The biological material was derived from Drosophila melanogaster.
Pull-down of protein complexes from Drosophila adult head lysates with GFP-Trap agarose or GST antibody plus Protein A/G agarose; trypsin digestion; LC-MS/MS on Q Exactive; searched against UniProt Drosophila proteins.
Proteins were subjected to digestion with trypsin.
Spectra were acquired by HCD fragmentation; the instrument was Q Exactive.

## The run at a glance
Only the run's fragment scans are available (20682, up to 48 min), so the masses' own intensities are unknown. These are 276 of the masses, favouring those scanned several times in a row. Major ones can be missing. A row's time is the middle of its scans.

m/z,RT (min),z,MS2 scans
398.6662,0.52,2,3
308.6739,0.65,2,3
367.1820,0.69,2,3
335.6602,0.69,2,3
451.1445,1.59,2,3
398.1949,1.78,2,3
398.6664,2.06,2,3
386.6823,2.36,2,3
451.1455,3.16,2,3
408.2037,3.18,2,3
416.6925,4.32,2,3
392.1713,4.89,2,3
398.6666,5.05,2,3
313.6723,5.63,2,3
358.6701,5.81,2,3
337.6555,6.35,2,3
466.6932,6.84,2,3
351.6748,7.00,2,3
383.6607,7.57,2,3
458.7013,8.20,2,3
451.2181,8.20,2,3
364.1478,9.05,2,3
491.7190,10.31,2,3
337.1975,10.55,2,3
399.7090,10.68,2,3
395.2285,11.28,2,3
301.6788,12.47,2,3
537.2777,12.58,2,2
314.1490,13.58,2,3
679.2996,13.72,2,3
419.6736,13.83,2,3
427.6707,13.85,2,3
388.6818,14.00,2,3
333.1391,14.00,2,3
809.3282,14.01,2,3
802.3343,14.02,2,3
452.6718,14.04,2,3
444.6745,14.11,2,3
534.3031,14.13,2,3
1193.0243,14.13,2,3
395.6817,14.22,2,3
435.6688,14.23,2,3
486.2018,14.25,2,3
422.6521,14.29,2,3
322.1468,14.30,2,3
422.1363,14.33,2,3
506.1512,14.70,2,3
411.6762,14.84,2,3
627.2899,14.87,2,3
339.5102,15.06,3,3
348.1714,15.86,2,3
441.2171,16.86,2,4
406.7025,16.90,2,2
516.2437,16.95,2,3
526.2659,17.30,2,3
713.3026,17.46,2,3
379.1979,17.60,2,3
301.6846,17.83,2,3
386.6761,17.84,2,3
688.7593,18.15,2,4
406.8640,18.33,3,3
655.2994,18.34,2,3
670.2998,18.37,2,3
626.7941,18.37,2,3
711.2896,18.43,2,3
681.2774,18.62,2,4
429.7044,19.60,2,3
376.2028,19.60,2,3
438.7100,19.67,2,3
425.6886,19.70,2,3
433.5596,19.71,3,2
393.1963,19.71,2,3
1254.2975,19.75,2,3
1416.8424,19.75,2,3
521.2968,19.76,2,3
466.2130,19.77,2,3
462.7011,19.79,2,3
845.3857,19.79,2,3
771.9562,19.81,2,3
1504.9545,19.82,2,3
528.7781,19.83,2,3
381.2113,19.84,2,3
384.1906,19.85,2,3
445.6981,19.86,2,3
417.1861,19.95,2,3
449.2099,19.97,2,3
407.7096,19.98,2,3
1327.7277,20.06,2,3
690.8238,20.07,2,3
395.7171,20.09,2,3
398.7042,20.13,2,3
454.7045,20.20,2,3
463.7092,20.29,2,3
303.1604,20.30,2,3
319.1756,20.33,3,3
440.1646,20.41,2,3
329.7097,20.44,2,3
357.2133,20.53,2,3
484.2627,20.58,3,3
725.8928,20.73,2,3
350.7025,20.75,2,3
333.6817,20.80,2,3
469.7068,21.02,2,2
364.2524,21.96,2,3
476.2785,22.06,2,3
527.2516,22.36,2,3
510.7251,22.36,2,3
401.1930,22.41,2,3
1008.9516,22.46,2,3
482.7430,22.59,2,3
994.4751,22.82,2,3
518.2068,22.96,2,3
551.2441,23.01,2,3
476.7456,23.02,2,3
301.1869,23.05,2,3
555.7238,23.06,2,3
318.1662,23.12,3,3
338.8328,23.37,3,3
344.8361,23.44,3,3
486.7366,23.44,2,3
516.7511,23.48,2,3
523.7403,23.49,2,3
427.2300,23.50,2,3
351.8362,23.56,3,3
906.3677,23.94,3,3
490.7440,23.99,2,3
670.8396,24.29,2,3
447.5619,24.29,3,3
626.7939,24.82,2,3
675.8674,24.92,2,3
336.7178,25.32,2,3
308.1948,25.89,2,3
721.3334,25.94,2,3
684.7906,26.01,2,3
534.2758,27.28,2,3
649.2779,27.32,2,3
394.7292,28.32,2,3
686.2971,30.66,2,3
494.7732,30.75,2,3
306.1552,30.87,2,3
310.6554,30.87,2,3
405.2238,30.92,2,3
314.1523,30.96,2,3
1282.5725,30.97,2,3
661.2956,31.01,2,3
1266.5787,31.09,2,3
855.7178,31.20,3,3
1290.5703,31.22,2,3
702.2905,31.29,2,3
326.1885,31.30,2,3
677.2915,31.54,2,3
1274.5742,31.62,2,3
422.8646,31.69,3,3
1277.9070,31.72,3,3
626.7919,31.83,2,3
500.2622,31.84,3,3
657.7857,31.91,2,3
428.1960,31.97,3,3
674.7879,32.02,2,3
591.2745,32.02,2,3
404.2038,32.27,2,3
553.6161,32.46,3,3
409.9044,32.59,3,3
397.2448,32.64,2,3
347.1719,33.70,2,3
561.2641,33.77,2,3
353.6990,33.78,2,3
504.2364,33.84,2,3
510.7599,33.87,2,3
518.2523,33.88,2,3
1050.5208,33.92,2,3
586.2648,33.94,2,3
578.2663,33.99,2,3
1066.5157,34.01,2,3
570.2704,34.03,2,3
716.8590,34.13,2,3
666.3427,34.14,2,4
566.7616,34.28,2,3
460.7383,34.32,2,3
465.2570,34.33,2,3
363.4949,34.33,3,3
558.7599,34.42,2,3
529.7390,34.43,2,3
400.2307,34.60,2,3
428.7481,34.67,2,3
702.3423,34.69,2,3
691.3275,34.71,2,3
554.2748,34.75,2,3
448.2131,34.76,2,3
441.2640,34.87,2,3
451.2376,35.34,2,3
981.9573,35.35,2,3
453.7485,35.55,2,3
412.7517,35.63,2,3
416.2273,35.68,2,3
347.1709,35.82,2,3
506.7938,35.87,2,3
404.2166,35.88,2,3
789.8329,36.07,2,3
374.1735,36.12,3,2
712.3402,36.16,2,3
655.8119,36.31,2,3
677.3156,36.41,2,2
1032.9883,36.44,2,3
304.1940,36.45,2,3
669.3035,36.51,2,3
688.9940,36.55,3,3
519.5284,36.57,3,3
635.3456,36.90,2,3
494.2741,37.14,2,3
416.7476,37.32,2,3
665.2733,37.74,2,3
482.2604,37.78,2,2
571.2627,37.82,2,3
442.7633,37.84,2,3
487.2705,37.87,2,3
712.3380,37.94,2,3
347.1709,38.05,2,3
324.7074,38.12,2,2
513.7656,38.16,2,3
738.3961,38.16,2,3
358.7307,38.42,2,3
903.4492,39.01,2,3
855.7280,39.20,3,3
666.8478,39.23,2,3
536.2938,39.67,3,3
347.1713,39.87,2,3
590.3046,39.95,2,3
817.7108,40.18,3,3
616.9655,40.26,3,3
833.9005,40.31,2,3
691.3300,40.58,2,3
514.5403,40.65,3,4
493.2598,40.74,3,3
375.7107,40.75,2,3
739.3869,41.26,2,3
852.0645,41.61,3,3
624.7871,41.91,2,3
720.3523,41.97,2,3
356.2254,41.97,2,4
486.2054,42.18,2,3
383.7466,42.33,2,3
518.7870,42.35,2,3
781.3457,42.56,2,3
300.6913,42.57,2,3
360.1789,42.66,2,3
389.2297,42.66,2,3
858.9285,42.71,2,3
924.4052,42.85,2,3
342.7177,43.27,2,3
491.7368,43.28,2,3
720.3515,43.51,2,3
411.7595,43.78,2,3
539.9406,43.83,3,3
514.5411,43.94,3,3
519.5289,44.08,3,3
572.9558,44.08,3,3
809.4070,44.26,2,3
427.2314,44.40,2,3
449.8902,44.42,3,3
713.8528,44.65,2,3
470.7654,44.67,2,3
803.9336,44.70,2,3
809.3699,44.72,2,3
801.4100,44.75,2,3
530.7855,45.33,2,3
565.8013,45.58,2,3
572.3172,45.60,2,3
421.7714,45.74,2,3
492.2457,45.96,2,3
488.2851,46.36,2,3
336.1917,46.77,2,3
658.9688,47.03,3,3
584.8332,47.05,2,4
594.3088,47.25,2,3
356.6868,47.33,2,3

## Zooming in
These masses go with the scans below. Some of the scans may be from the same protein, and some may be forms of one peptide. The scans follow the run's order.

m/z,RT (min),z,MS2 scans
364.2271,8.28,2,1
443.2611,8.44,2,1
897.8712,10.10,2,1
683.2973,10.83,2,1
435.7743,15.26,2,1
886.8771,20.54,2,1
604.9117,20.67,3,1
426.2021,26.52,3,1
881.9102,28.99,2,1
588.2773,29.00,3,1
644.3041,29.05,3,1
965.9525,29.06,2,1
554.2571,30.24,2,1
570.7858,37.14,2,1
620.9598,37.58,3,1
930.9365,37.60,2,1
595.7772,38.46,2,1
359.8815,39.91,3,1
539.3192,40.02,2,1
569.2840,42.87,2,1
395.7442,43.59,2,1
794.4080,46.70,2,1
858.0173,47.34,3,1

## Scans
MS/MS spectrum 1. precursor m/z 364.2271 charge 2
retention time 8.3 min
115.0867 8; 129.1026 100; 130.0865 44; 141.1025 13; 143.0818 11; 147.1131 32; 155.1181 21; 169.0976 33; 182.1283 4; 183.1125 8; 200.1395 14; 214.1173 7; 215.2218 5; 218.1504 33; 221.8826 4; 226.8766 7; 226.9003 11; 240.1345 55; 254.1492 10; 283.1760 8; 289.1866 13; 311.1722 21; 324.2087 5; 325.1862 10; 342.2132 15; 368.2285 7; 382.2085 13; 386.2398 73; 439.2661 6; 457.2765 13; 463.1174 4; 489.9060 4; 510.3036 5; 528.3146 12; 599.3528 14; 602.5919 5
Candidate peptides:
* KAAAPAAK: 0.99
Interpreted peaks: 115.0867 [AA-CO internal], 129.1026 [y1-H2O+], 130.0865 [y1-NH3+], 141.1025 [AP-CO internal], 143.0818 [AA internal], 147.1131 [y1+], 169.0976 [AP internal], 182.1283 [b2-H2O+], 183.1125 [b2-NH3+], 200.1395 [b2+], 214.1173 [AAA internal], 218.1504 [y2+], 240.1345 [AAP internal], 254.1492 [b3-NH3+], 289.1866 [y3+], 311.1722 [AAAP internal], 325.1862 [b4-NH3+], 342.2132 [b4+], 368.2285 [y4-H2O+], 386.2398 [y4+], 439.2661 [b5+], 457.2765 [y5+], 510.3036 [b6+], 528.3146 [y6+], 599.3528 [y7+]

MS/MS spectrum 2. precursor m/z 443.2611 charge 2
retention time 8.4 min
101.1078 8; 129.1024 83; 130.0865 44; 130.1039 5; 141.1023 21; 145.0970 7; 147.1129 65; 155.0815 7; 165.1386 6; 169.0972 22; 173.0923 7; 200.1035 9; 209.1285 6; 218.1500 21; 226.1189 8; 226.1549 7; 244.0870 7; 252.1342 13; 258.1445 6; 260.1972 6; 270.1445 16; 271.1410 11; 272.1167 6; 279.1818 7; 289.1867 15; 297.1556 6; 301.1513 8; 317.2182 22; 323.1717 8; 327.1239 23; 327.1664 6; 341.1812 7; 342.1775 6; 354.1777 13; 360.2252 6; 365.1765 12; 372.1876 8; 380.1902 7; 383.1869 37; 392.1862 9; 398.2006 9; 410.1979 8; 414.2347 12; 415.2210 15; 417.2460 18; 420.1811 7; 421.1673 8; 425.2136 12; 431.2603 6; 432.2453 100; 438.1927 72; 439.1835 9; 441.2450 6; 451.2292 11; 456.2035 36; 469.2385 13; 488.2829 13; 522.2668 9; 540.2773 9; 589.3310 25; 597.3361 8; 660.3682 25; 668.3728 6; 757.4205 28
Candidate peptides:
* KPATAGAAAK: 0.99
Interpreted peaks: 101.1078 [a1+], 129.1024 [y1-H2O+], 130.0865 [y1-NH3+], 130.1039 [y1-H2O+ M+1], 147.1129 [y1+], 200.1035 [AGA internal], 209.1285 [y5++], 218.1500 [y2+], 226.1549 [b2+], 252.1342 [PAT-H2O internal], 270.1445 [PAT internal], 271.1410 [AGAA internal], 279.1818 [b3-H2O+], 289.1867 [y3+], 301.1513 [ATAG internal], 341.1812 [PATA internal], 360.2252 [y4+], 398.2006 [PATAG internal], 417.2460 [y5+], 469.2385 [PATAGA internal], 488.2829 [y6+], 589.3310 [y7+], 597.3361 [b7+], 660.3682 [y8+], 668.3728 [b8+], 757.4205 [y9+]

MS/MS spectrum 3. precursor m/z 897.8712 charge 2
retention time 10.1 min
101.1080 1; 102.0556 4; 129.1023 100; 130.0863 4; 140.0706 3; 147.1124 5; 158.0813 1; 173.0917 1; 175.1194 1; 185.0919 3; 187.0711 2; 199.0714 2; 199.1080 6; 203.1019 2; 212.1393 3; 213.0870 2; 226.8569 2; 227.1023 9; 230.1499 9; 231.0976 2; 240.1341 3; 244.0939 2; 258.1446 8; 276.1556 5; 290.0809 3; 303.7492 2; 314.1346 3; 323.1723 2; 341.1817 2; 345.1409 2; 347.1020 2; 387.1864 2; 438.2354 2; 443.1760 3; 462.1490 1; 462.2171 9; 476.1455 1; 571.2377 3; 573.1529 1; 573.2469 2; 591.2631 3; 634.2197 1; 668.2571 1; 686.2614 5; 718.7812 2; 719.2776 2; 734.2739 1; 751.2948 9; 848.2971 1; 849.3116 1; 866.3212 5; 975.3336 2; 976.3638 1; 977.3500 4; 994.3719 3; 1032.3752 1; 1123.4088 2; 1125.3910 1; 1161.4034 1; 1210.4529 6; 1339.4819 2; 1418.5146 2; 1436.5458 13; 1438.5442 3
Candidate peptides:
* ETKPESEQDC(+57.02)EGEEK: 0.99
Interpreted peaks: 101.1080 [Imm-K], 102.0556 [a1+], 129.1023 [y1-H2O+], 130.0863 [y1-NH3+], 147.1124 [y1+], 203.1019 [a2+], 213.0870 [b2-H2O+], 231.0976 [b2+], 258.1446 [y2-H2O+], 276.1556 [y2+], 314.1346 [PES internal], 341.1817 [b3-H2O+], 345.1409 [SEQ internal], 347.1020 [C(+57.02)EG internal], 387.1864 [y3-H2O+], 438.2354 [b4-H2O+], 443.1760 [PESE internal], 462.2171 [y4+], 476.1455 [C(+57.02)EGE internal], 571.2377 [PESEQ internal], 573.2469 [y5-H2O+], 591.2631 [y5+], 686.2614 [PESEQD internal], 718.7812 [y12++], 719.2776 [y12++ M+1], 734.2739 [y6-NH3+], 751.2948 [y6+], 848.2971 [y7-H2O+], 866.3212 [y7+], 976.3638 [y8-H2O+], 977.3500 [y8-NH3+], 994.3719 [y8+], 1123.4088 [y9+], 1210.4529 [y10+], 1339.4819 [y11+], 1418.5146 [y12-H2O+], 1436.5458 [y12+]

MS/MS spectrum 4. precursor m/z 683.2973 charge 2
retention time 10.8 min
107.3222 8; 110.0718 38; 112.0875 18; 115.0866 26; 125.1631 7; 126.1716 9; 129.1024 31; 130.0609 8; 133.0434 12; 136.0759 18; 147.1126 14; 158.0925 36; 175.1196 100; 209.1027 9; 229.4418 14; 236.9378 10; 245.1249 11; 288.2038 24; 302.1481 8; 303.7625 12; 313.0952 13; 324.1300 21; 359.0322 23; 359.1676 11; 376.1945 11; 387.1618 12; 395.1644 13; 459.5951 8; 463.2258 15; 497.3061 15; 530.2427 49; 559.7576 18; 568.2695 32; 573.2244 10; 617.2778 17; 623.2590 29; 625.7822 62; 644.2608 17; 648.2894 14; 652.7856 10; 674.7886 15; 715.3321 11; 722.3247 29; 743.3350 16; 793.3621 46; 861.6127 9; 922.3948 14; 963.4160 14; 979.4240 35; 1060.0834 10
Candidate peptides:
* DDRGEAVC(+57.02)SGGSR: 0.99
Interpreted peaks: 112.0875 [Imm-R-NH3], 133.0434 [Imm-C(cam)], 158.0925 [y1-NH3+], 175.1196 [y1+], 245.1249 [y2-NH3+], 302.1481 [y3-NH3+], 359.1676 [a3+], 376.1945 [y4+], 387.1618 [b3+], 463.2258 [y5+], 559.7576 [y11-NH3++], 568.2695 [y11++], 573.2244 [b5+], 617.2778 [y12-NH3++], 623.2590 [y6+], 625.7822 [y12++], 644.2608 [b6+], 674.7886 [prec-NH3++], 715.3321 [a7+], 722.3247 [y7+], 743.3350 [b7+], 793.3621 [y8+], 922.3948 [y9+], 979.4240 [y10+]

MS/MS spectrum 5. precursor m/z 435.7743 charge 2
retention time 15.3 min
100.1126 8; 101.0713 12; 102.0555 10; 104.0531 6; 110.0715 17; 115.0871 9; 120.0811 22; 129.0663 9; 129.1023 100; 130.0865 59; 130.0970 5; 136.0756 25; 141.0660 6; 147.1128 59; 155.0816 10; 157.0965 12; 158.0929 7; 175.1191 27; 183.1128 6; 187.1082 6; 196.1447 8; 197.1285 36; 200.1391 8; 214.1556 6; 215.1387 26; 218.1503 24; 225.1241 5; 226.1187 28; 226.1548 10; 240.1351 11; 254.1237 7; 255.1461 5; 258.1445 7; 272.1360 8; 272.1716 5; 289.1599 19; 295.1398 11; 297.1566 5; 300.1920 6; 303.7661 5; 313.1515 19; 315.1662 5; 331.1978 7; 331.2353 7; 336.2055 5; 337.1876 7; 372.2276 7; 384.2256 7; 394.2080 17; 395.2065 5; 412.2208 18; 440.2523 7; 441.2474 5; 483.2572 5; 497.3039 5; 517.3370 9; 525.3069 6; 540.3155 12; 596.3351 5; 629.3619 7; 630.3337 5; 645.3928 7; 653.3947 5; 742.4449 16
Candidate peptides:
* KPQSVLAK: 0.99
Interpreted peaks: 101.0713 [Imm-Q], 129.1023 [y1-H2O+], 130.0865 [y1-NH3+], 147.1128 [y1+], 200.1391 [y2-H2O+], 218.1503 [y2+], 226.1548 [b2+], 295.1398 [PQS-H2O internal], 297.1566 [QSV-H2O internal], 300.1920 [SVL internal], 313.1515 [PQS internal], 315.1662 [QSV internal], 331.2353 [y3+], 336.2055 [b3-H2O+], 337.1876 [b3-NH3+], 412.2208 [PQSV internal], 441.2474 [b4+], 517.3370 [y5+], 525.3069 [PQSVL internal], 540.3155 [b5+], 645.3928 [y6+], 653.3947 [b6+], 742.4449 [y7+]

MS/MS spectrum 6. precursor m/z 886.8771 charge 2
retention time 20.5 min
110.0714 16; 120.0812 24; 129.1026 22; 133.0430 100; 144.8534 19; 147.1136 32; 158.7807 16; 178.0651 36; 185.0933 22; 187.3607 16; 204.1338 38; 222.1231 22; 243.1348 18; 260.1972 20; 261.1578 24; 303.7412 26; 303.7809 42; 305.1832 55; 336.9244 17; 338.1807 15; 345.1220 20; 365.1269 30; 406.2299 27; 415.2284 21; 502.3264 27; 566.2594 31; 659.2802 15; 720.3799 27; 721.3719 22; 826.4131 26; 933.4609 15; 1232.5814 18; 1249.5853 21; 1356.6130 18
Candidate peptides:
* FGC(+57.02)C(+57.02)PDSQTPAHGPNK: 0.90
Interpreted peaks: 110.0714 [Imm-H], 120.0812 [Imm-F], 129.1026 [y1-H2O+], 133.0430 [Imm-C(cam)], 147.1136 [y1+], 261.1578 [y2+], 365.1269 [b3+], 415.2284 [y4+], 720.3799 [y7+]

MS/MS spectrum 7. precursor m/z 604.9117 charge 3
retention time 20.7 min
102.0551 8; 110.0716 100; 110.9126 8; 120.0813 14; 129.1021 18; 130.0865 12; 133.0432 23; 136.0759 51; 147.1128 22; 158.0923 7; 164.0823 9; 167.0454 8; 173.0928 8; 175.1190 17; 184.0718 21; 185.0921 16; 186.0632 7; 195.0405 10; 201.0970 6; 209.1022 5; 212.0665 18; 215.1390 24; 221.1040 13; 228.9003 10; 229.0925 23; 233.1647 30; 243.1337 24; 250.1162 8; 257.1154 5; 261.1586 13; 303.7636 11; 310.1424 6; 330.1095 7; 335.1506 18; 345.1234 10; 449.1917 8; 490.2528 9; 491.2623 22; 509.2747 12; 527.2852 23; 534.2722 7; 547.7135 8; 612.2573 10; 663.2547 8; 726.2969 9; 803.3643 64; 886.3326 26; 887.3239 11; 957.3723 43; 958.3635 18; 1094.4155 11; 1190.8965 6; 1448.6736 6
Candidate peptides:
* NNYPTEHAC(+57.02)NYNC(+57.02)R: 0.99
Interpreted peaks: 102.0551 [Imm-E], 110.0716 [Imm-H], 133.0432 [Imm-C(cam)], 136.0759 [Imm-Y], 158.0923 [y1-NH3+], 175.1190 [y1+], 201.0970 [a2+], 212.0665 [b2-NH3+], 229.0925 [b2+], 335.1506 [y2+], 449.1917 [y3+], 547.7135 [y8++], 612.2573 [y4+], 726.2969 [y5+], 886.3326 [y6+], 957.3723 [y7+], 1094.4155 [y8+]

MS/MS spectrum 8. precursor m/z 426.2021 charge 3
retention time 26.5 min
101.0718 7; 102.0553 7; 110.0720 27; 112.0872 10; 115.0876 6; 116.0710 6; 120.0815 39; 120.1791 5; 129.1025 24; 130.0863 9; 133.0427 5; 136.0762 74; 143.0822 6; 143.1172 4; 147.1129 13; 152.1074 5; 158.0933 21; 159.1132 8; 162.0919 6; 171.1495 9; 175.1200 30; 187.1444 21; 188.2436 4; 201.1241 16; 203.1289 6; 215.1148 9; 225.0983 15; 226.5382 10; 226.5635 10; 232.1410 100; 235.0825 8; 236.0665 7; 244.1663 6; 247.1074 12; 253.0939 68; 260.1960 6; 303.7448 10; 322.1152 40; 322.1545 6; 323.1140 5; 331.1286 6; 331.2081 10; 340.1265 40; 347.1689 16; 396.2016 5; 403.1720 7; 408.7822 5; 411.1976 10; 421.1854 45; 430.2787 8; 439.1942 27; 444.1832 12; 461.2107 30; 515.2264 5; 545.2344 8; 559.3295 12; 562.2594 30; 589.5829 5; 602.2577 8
Candidate peptides:
* DHSVYLTNDGR: 0.99
Interpreted peaks: 110.0720 [Imm-H], 112.0872 [Imm-R-NH3], 136.0762 [Imm-Y], 158.0933 [y1-NH3+], 175.1200 [y1+], 215.1148 [y2-NH3+], 225.0983 [a2+], 232.1410 [y2+], 235.0825 [b2-H2O+], 253.0939 [b2+], 322.1152 [b3-H2O+], 331.1286 [TND internal], 340.1265 [b3+], 347.1689 [y3+], 411.1976 [y7-NH3++], 421.1854 [b4-H2O+], 439.1942 [b4+], 444.1832 [y4-NH3+], 461.2107 [y4+], 545.2344 [y5-NH3+], 562.2594 [y5+], 602.2577 [b5+]

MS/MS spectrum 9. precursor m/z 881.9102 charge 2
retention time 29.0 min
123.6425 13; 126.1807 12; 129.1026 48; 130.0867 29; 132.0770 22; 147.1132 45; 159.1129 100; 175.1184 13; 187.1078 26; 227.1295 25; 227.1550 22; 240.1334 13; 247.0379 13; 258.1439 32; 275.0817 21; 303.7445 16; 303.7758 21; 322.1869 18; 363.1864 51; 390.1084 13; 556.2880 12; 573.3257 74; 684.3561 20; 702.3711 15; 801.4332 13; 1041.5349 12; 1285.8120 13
Candidate peptides:
* SVNC(+57.02)DEEKVEPLSEK: 0.90
Interpreted peaks: 129.1026 [y1-H2O+], 130.0867 [y1-NH3+], 147.1132 [y1+], 159.1129 [a2+], 187.1078 [b2+], 258.1439 [y2-H2O+], 275.0817 [NC(+57.02) internal], 363.1864 [y3+], 390.1084 [NC(+57.02)D internal], 573.3257 [y5+], 684.3561 [y6-H2O+], 702.3711 [y6+], 801.4332 [y7+], 1041.5349 [y9-NH3+]

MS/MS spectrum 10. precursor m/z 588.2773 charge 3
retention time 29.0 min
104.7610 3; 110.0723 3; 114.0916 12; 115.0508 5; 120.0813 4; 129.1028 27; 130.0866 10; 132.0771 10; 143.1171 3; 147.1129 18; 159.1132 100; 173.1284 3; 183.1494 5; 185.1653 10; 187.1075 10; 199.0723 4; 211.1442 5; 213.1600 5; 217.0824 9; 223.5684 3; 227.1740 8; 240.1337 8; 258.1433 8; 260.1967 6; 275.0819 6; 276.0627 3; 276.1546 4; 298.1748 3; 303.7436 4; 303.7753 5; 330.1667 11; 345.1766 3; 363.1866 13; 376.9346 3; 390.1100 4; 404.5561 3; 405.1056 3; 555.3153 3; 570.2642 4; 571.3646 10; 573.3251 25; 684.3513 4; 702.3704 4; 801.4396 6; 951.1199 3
Same neutral mass as scan 9, in a different charge state and at about the same time. Shared peaks include scan 9's b2+, y1+, y3+, y5+, y6+ and y7+.
Candidate peptides:
* SVNC(+57.02)DEEKVEPLSEK: 0.99
Interpreted peaks: 129.1028 [y1-H2O+], 130.0866 [y1-NH3+], 147.1129 [y1+], 159.1132 [a2+], 183.1494 [PL-CO internal], 187.1075 [b2+], 199.0723 [SE-H2O internal], 211.1442 [PL internal], 217.0824 [SE internal], 258.1433 [y2-H2O+], 275.0819 [NC(+57.02) internal], 276.0627 [C(+57.02)D internal], 276.1546 [y2+], 298.1748 [PLS internal], 330.1667 [LSE internal], 345.1766 [y3-H2O+], 363.1866 [y3+], 390.1100 [NC(+57.02)D internal], 405.1056 [C(+57.02)DE internal], 555.3153 [y5-H2O+], 573.3251 [y5+], 684.3513 [y6-H2O+], 702.3704 [y6+], 801.4396 [y7+]

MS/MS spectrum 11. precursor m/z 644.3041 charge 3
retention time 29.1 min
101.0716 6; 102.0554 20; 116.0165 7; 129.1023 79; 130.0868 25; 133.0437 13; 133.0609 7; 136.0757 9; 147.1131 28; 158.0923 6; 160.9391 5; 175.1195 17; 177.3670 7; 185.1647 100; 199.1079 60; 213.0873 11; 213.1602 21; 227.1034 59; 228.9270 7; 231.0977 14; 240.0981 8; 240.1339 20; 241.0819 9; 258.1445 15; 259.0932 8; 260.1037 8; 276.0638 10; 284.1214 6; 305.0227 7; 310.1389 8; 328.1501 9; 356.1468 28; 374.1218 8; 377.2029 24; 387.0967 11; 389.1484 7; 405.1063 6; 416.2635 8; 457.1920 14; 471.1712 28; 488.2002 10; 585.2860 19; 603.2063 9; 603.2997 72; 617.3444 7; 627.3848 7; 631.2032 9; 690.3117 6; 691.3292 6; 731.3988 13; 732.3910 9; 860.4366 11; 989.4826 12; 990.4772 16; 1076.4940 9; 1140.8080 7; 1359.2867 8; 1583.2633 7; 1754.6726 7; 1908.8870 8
Candidate peptides:
* VLPEEDC(+57.02)VEEKPETEK: 0.90
Interpreted peaks: 102.0554 [Imm-E], 129.1023 [y1-H2O+], 130.0868 [y1-NH3+], 133.0437 [Imm-C(cam)], 147.1131 [y1+], 185.1647 [a2+], 213.1602 [b2+], 258.1445 [y2-H2O+], 310.1389 [PET-H2O internal], 328.1501 [PET internal], 356.1468 [PEE internal], 374.1218 [EED internal], 377.2029 [y3+], 387.0967 [EDC(+57.02)-H2O internal], 389.1484 [C(+57.02)VE internal], 405.1063 [EDC(+57.02) internal], 457.1920 [PETE internal], 471.1712 [PEED internal], 585.2860 [y5-H2O+], 603.2997 [y5+], 631.2032 [PEEDC(+57.02) internal], 731.3988 [y6+], 860.4366 [y7+], 989.4826 [y8+]

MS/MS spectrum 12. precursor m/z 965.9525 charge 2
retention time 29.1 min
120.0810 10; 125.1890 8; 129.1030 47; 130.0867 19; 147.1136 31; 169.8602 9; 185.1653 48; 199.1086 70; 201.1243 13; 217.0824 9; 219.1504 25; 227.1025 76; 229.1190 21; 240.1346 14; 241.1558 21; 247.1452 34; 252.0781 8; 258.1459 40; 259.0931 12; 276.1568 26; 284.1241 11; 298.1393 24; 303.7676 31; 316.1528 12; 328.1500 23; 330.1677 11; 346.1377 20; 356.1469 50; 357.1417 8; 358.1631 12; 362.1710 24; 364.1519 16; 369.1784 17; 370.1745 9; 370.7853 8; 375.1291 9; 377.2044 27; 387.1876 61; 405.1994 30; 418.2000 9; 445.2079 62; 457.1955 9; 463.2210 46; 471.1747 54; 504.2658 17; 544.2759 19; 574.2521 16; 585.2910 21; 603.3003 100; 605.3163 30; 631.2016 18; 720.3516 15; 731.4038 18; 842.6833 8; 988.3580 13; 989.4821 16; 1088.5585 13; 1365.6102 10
Same neutral mass as scan 11, in a different charge state and at about the same time. Shared peaks include scan 11's y1+, y3+, y5+, y6+ and y8+.
Candidate peptides:
* VLPEEDC(+57.02)VEEKPETEK: 0.90
Interpreted peaks: 129.1030 [y1-H2O+], 130.0867 [y1-NH3+], 147.1136 [y1+], 185.1653 [a2+], 258.1459 [y2-H2O+], 276.1568 [y2+], 328.1500 [PET internal], 356.1469 [PEE internal], 358.1631 [VEE internal], 369.1784 [EEK-H2O internal], 377.2044 [y3+], 387.1876 [EEK internal], 457.1955 [PETE internal], 471.1747 [PEED internal], 585.2910 [y5-H2O+], 603.3003 [y5+], 631.2016 [PEEDC(+57.02) internal], 731.4038 [y6+], 989.4821 [y8+], 1088.5585 [y9+]

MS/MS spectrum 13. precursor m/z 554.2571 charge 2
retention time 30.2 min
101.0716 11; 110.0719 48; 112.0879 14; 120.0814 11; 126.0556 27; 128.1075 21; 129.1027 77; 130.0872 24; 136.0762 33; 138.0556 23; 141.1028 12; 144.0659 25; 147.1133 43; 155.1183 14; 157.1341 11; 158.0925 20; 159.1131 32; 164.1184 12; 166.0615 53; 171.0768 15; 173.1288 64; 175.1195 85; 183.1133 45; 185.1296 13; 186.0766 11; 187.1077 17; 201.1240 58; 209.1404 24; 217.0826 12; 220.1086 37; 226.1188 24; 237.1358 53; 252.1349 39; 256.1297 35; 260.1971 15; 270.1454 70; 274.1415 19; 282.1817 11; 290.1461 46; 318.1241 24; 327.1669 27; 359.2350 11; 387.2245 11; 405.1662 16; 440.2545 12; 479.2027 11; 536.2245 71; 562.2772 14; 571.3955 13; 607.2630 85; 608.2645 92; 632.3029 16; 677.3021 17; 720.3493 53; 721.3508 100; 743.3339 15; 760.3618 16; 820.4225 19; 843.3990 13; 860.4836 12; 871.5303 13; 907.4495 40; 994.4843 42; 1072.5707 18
Candidate peptides:
* TDTIDINC(+57.02)R: 0.90
Interpreted peaks: 112.0879 [Imm-R-NH3], 158.0925 [y1-NH3+], 175.1195 [y1+], 217.0826 [b2+], 562.2772 [y4+], 677.3021 [y5+]
Likely co-fragmented peptide: ISSVLAGGSC(+57.02)R, 2+, precursor 553.78. Ions: 201.1240 [b2+], 387.2245 [b4+], 479.2027 [y4+], 536.2245 [y5+], 607.2630 [y6+], 720.3493 [y7+]

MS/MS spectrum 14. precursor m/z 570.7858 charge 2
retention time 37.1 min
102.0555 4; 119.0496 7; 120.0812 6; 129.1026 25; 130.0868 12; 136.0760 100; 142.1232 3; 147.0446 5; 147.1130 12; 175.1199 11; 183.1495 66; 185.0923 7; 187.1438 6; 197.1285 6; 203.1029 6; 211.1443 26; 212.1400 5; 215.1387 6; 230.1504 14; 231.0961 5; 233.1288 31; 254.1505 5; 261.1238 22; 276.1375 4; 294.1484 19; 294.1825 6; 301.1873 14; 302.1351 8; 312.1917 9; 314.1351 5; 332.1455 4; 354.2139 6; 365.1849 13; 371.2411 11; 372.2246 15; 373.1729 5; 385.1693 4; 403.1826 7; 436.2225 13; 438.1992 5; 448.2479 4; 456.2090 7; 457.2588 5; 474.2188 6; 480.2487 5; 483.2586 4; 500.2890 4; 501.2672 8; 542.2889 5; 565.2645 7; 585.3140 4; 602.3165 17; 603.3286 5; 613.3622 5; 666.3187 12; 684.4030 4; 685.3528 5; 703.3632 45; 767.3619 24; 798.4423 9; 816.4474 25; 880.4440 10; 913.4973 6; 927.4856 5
Candidate peptides:
* YPLTTEAAM(+15.99)K: 0.99
Interpreted peaks: 102.0555 [Imm-E], 129.1026 [y1-H2O+], 130.0868 [y1-NH3+], 136.0760 [Imm-Y], 147.1130 [y1+], 230.1504 [y2-CH4SO+], 233.1288 [a2+], 261.1238 [b2+], 276.1375 [y2-H2O+], 294.1484 [y2+], 294.1825 [PLT-H2O internal], 301.1873 [y3-CH4SO+], 302.1351 [TEA internal], 312.1917 [PLT internal], 314.1351 [TTE-H2O internal], 332.1455 [TTE internal], 365.1849 [y3+], 372.2246 [y4-CH4SO+], 373.1729 [TEAA internal], 403.1826 [TTEA internal], 436.2225 [y4+], 480.2487 [y9-H2O++], 501.2672 [y5-CH4SO+], 565.2645 [y5+], 602.3165 [y6-CH4SO+], 666.3187 [y6+], 703.3632 [y7-CH4SO+], 767.3619 [y7+], 816.4474 [y8-CH4SO+], 880.4440 [y8+], 913.4973 [y9-CH4SO+]

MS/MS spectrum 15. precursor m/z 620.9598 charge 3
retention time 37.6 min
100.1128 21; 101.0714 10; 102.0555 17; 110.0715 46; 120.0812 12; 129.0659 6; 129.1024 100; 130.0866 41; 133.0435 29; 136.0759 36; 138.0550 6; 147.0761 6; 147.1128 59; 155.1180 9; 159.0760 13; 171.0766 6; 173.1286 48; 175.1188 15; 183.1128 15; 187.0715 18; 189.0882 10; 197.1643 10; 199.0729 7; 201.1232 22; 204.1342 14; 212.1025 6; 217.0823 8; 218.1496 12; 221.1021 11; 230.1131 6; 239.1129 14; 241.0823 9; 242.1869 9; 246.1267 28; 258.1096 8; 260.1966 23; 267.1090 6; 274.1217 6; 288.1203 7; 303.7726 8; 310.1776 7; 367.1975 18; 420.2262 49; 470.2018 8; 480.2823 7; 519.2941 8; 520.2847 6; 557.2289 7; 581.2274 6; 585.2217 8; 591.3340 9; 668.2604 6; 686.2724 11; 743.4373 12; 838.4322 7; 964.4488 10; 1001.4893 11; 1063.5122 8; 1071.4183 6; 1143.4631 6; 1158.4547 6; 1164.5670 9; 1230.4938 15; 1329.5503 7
Candidate peptides:
* ISSSGEHTVEEDAVC(+57.02)LK: 0.90
Interpreted peaks: 102.0555 [Imm-E], 110.0715 [Imm-H], 129.1024 [y1-H2O+], 130.0866 [y1-NH3+], 133.0435 [Imm-C(cam)], 147.1128 [y1+], 173.1286 [a2+], 183.1128 [b2-H2O+], 201.1232 [b2+], 242.1869 [y2-H2O+], 260.1966 [y2+], 420.2262 [y3+], 519.2941 [y4+]

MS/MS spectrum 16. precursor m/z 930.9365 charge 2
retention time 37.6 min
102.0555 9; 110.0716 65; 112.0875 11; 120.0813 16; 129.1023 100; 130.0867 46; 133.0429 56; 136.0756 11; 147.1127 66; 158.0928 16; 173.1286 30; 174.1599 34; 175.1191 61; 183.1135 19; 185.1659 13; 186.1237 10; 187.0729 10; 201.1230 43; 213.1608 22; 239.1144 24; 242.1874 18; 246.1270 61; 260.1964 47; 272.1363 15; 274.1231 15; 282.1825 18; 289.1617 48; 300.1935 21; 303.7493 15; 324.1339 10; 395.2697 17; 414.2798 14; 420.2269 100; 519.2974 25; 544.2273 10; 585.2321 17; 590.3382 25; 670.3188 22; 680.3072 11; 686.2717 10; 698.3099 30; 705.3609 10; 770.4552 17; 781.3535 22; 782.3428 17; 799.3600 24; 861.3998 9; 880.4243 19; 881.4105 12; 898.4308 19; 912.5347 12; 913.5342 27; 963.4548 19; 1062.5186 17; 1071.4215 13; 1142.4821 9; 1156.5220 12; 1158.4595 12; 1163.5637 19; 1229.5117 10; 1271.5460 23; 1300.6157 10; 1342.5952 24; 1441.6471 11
Same neutral mass as scan 15, at another charge and at about the same time. Recurring here: scan 15's b2+, y1+, y2+, y3+ and y4+.
Candidate peptides:
* ISSSGEHTVEEDAVC(+57.02)LK: 0.99
Interpreted peaks: 102.0555 [Imm-E], 110.0716 [Imm-H], 129.1023 [y1-H2O+], 130.0867 [y1-NH3+], 133.0429 [Imm-C(cam)], 147.1127 [y1+], 173.1286 [a2+], 183.1135 [b2-H2O+], 187.0729 [GE internal], 201.1230 [b2+], 239.1144 [HT internal], 242.1874 [y2-H2O+], 246.1270 [C(+57.02)L-CO internal], 260.1964 [y2+], 274.1231 [C(+57.02)L internal], 324.1339 [GEH internal], 420.2269 [y3+], 519.2974 [y4+], 590.3382 [y5+], 670.3188 [a7+], 680.3072 [b7-H2O+], 698.3099 [b7+], 705.3609 [y6+], 781.3535 [b8-H2O+], 799.3600 [b8+], 880.4243 [b9-H2O+], 898.4308 [b9+], 963.4548 [y8+], 1062.5186 [y9+], 1156.5220 [b11+], 1163.5637 [y10+], 1271.5460 [b12+], 1300.6157 [y11+], 1342.5952 [b13+], 1441.6471 [b14+]

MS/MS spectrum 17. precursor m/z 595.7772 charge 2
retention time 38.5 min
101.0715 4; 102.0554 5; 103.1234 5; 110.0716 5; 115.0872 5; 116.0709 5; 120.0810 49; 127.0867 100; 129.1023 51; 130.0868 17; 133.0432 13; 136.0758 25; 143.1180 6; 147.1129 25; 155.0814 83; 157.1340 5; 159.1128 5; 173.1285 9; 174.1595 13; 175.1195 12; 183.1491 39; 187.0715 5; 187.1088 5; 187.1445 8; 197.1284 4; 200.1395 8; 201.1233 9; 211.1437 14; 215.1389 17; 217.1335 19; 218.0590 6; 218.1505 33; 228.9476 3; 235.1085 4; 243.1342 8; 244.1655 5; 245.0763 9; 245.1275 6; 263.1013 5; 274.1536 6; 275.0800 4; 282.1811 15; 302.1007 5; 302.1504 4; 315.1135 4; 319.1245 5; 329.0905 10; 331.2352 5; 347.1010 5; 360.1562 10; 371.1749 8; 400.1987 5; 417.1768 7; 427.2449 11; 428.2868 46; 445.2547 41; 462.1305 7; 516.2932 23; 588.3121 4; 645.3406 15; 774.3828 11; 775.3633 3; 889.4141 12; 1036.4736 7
Candidate peptides:
* GPFDEGC(+57.02)PIAK: 0.99
Interpreted peaks: 102.0554 [Imm-E], 120.0810 [Imm-F], 127.0867 [a2+], 129.1023 [y1-H2O+], 130.0868 [y1-NH3+], 133.0432 [Imm-C(cam)], 147.1129 [y1+], 155.0814 [b2+], 183.1491 [PI-CO internal], 187.0715 [EG internal], 200.1395 [y2-H2O+], 201.1233 [y2-NH3+], 211.1437 [PI internal], 217.1335 [PF-CO internal], 218.0590 [GC(+57.02) internal], 218.1505 [y2+], 235.1085 [FD-CO internal], 245.0763 [DE internal], 245.1275 [PF internal], 263.1013 [FD internal], 274.1536 [a3+], 282.1811 [PIA internal], 302.1007 [DEG internal], 302.1504 [b3+], 315.1135 [GC(+57.02)P internal], 329.0905 [EGC(+57.02)-H2O internal], 331.2352 [y3+], 347.1010 [EGC(+57.02) internal], 360.1562 [PFD internal], 371.1749 [C(+57.02)PI internal], 417.1768 [b4+], 428.2868 [y4+], 462.1305 [DEGC(+57.02) internal], 588.3121 [y5+], 645.3406 [y6+], 774.3828 [y7+], 889.4141 [y8+], 1036.4736 [y9+]

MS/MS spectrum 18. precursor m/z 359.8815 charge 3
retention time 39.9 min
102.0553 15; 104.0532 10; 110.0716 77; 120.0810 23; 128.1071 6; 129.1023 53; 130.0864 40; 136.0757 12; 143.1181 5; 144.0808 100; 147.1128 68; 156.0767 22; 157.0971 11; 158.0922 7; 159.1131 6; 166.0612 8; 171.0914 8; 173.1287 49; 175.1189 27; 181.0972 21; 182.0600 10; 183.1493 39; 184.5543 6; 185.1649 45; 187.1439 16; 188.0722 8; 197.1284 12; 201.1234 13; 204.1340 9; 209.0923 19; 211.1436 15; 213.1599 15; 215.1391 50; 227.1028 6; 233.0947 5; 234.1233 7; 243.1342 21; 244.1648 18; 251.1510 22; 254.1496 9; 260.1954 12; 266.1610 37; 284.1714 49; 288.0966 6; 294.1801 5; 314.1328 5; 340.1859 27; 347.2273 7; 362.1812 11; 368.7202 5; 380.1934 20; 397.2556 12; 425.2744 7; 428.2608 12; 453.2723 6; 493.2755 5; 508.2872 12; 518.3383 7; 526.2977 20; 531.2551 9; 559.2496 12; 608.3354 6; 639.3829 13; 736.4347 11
Candidate peptides:
* VLEPIEIHK: 0.99
Interpreted peaks: 102.0553 [Imm-E], 110.0716 [Imm-H], 129.1023 [y1-H2O+], 130.0864 [y1-NH3+], 147.1128 [y1+], 185.1649 [a2+], 213.1599 [b2+], 266.1610 [y2-H2O+], 284.1714 [y2+], 340.1859 [LEP internal], 362.1812 [EIH-H2O internal], 368.7202 [y6++], 380.1934 [EIH internal], 397.2556 [y3+], 453.2723 [LEPI internal], 493.2755 [IEIH internal], 508.2872 [y4-H2O+], 526.2977 [y4+], 639.3829 [y5+], 736.4347 [y6+]

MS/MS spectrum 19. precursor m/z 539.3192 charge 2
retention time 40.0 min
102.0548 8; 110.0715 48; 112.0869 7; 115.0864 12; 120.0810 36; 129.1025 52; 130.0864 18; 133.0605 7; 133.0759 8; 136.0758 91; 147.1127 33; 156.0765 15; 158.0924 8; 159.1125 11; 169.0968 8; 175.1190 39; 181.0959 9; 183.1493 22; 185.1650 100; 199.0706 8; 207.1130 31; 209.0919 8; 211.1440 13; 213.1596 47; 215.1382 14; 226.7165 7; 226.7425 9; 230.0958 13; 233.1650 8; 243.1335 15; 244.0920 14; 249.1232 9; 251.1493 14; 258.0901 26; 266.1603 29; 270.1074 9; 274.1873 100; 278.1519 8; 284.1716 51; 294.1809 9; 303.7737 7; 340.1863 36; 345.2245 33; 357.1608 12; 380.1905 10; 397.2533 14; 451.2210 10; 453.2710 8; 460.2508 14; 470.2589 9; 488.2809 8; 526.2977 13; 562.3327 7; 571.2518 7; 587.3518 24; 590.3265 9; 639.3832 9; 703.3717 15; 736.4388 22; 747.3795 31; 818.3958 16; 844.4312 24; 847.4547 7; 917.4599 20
Same neutral mass as scan 18, in a different charge state and at about the same time. Shared peaks include that scan's b2+, y1+, y2+, y3+, y4+, y5+ and y6+.
Candidate peptides:
* VLEPIEIHK: 0.99
Interpreted peaks: 102.0548 [Imm-E], 110.0715 [Imm-H], 129.1025 [y1-H2O+], 130.0864 [y1-NH3+], 147.1127 [y1+], 185.1650 [a2+], 213.1596 [b2+], 266.1603 [y2-H2O+], 284.1716 [y2+], 340.1863 [LEP internal], 380.1905 [EIH internal], 397.2533 [y3+], 453.2710 [LEPI internal], 526.2977 [y4+], 590.3265 [PIEIH internal], 639.3832 [y5+], 736.4388 [y6+]
Likely co-fragmented peptide: AYPC(+57.02)VVDVR, 2+, precursor 539.77. Ions: 175.1190 [y1+], 274.1873 [y2+], 488.2809 [y4+], 587.3518 [y5+], 747.3795 [y6+], 844.4312 [y7+]

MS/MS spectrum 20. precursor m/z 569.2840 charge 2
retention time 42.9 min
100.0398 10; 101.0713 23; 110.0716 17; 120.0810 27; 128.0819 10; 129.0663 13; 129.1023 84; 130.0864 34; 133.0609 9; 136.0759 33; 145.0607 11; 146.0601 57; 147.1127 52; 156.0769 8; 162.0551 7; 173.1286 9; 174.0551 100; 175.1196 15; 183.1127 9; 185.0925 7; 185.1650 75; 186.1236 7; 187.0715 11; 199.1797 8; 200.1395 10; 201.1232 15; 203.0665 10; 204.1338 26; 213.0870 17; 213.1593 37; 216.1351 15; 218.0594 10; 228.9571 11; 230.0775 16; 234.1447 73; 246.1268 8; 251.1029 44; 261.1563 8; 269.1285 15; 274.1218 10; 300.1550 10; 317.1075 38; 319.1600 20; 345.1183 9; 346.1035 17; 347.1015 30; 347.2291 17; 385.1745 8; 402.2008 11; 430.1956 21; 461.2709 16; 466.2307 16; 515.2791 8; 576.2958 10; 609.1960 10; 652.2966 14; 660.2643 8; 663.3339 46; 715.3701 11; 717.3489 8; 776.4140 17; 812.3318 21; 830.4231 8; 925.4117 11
Candidate peptides:
* IVIC(+57.02)GEFDGK: 0.99
Interpreted peaks: 120.0810 [Imm-F], 129.1023 [y1-H2O+], 130.0864 [y1-NH3+], 147.1127 [y1+], 185.1650 [a2+], 186.1236 [y2-H2O+], 204.1338 [y2+], 213.1593 [b2+], 319.1600 [y3+], 347.1015 [C(+57.02)GE internal], 466.2307 [y4+], 652.2966 [y6+], 812.3318 [y7+], 925.4117 [y8+]

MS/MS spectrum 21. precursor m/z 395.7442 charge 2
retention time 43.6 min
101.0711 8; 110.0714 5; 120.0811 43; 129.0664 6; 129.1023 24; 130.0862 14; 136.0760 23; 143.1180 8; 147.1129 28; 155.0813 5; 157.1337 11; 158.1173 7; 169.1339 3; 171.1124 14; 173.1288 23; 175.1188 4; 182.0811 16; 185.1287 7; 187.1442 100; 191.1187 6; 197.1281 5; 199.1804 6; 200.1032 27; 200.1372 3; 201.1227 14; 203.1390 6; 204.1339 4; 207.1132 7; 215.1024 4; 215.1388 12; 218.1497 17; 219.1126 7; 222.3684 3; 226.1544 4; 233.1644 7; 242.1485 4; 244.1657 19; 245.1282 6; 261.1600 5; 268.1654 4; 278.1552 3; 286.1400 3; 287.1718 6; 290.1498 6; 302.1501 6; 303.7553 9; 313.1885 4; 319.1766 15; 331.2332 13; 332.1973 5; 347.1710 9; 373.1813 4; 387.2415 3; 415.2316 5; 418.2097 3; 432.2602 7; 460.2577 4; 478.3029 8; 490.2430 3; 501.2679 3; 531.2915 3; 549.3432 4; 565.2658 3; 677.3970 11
Candidate peptides:
* IGAAFLAK: 0.99
Interpreted peaks: 120.0811 [Imm-F], 129.1023 [y1-H2O+], 130.0862 [y1-NH3+], 143.1180 [a2+], 147.1129 [y1+], 171.1124 [b2+], 200.1032 [GAA internal], 200.1372 [y2-H2O+], 201.1227 [y2-NH3+], 218.1497 [y2+], 242.1485 [b3+], 290.1498 [AAF internal], 313.1885 [b4+], 331.2332 [y3+], 332.1973 [AFL internal], 347.1710 [GAAF internal], 432.2602 [a5+], 460.2577 [b5+], 478.3029 [y4+], 549.3432 [y5+], 677.3970 [y7+]

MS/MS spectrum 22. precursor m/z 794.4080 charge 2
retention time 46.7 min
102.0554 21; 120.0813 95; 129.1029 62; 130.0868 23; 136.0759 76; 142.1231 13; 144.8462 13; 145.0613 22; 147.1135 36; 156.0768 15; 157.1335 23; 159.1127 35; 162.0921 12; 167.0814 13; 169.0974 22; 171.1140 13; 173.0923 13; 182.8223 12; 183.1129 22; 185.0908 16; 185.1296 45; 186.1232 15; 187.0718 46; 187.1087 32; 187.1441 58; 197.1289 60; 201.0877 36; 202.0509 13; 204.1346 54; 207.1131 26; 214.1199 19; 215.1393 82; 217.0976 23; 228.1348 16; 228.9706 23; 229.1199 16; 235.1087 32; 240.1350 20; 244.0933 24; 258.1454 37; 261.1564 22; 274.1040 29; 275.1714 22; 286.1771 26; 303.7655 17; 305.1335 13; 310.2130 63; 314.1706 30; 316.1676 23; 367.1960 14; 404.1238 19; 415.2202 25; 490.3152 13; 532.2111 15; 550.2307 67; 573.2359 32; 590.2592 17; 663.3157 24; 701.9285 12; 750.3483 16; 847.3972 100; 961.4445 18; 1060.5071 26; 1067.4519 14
Candidate peptides:
* ITLAEVNPSLC(+57.02)DQK: 0.99
Interpreted peaks: 102.0554 [Imm-E], 129.1029 [y1-H2O+], 130.0868 [y1-NH3+], 147.1135 [y1+], 187.1441 [a2+], 197.1289 [b2-H2O+], 215.1393 [b2+], 258.1454 [y2-NH3+], 275.1714 [y2+], 286.1771 [TLA internal], 310.2130 [b3-H2O+], 314.1706 [LAE internal], 404.1238 [C(+57.02)DQ internal], 415.2202 [TLAE internal], 550.2307 [y4+], 573.2359 [PSLC(+57.02)D internal], 663.3157 [y5+], 750.3483 [y6+], 847.3972 [y7+], 961.4445 [y8+], 1060.5071 [y9+]

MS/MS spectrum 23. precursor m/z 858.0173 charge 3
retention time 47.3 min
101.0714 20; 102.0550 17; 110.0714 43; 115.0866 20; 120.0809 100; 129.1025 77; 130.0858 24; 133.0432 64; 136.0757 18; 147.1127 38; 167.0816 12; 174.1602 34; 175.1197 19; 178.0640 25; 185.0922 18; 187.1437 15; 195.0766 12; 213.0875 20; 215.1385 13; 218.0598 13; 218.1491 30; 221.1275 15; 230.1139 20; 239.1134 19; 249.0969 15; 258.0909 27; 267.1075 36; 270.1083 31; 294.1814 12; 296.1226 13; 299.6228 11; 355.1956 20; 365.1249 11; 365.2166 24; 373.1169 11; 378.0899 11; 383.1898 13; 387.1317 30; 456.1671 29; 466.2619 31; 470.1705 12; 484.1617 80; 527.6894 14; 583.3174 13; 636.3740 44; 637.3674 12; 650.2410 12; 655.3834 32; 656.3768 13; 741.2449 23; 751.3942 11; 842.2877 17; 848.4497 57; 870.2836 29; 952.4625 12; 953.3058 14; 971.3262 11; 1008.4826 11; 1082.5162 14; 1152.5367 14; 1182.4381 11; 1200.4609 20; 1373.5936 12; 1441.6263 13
Candidate peptides:
* HEGC(+57.02)PC(+57.02)ETTQFGC(+57.02)C(+57.02)PDGLTFAK: 0.99
Interpreted peaks: 101.0714 [Imm-Q], 102.0550 [Imm-E], 110.0714 [Imm-H], 120.0809 [Imm-F], 129.1025 [y1-H2O+], 130.0858 [y1-NH3+], 133.0432 [Imm-C(cam)], 147.1127 [y1+], 185.0922 [PD-CO internal], 187.1437 [LT-CO internal], 213.0875 [PD internal], 215.1385 [LT internal], 218.0598 [GC(+57.02) internal], 218.1491 [y2+], 230.1139 [TQ internal], 239.1134 [a2+], 249.0969 [b2-H2O+], 258.0909 [C(+57.02)P internal], 267.1075 [b2+], 270.1083 [PDG internal], 365.1249 [FGC(+57.02) internal], 365.2166 [y3+], 373.1169 [C(+57.02)PD internal], 378.0899 [GC(+57.02)C(+57.02) internal], 383.1898 [PDGL internal], 387.1317 [PC(+57.02)E internal], 456.1671 [a4+], 466.2619 [y4+], 484.1617 [b4+], 527.6894 [b9-H2O++], 636.3740 [y6+], 741.2449 [b6+], 751.3942 [y7+], 842.2877 [a7+], 848.4497 [y8+], 870.2836 [b7+], 953.3058 [b8-H2O+], 971.3262 [b8+], 1008.4826 [y9+], 1182.4381 [b10-H2O+], 1200.4609 [b10+]

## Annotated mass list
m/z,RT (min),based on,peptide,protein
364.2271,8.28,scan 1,KAAAPAAK,RpL23a
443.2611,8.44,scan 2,KPATAGAAAK,RpL23a
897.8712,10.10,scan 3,ETKPESEQDC(+57.02)EGEEK,Ppn
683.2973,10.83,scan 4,DDRGEAVC(+57.02)SGGSR,Ppn
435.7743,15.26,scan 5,KPQSVLAK,RpL23a
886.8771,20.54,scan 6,FGC(+57.02)C(+57.02)PDSQTPAHGPNK,Ppn
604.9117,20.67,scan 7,NNYPTEHAC(+57.02)NYNC(+57.02)R,Ppn
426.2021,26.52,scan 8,DHSVYLTNDGR,Got2-RA
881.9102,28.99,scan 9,SVNC(+57.02)DEEKVEPLSEK,Ppn
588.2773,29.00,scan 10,SVNC(+57.02)DEEKVEPLSEK,Ppn
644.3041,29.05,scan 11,VLPEEDC(+57.02)VEEKPETEK,Ppn
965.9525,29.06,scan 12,VLPEEDC(+57.02)VEEKPETEK,Ppn
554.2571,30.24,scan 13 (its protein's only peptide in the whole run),TDTIDINC(+57.02)R,Tbcd (rests on one peptide)
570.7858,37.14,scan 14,YPLTTEAAM(+15.99)K,RpL23a
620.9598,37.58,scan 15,ISSSGEHTVEEDAVC(+57.02)LK,Ppn
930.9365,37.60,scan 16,ISSSGEHTVEEDAVC(+57.02)LK,Ppn
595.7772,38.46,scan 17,GPFDEGC(+57.02)PIAK,Ppn
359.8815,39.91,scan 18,VLEPIEIHK,eIF3l
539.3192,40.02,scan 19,VLEPIEIHK,eIF3l
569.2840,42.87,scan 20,IVIC(+57.02)GEFDGK,Ppn
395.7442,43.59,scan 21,IGAAFLAK,Got2-RA
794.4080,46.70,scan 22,ITLAEVNPSLC(+57.02)DQK,Ppn
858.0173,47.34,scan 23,HEGC(+57.02)PC(+57.02)ETTQFGC(+57.02)C(+57.02)PDGLTFAK,Ppn

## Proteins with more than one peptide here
- Scans 1, 2, 5 and 14: 4 peptides of IP17216p (RpL23a, A1A6X4). These scans cover residues 40-47, 55-64, 91-98 and 192-201 of its 269 residues.
- Scans 3, 4, 6, 7, 9, 10, 11, 12, 15, 16, 17, 20, 22 and 23: 11 peptides of Papilin (Ppn, Q868Z9). These scans cover residues 88-100, 369-382, 427-443, 498-513, 600-609, 623-637, 673-687, 1266-1276, 1434-1449, 1523-1544 and 1768-1781 of its 2898 residues.
- Scans 8 and 21: 2 peptides of Aspartate aminotransferase (Got2-RA, H5V866). These scans cover residues 142-149 and 399-409 of its 432 residues.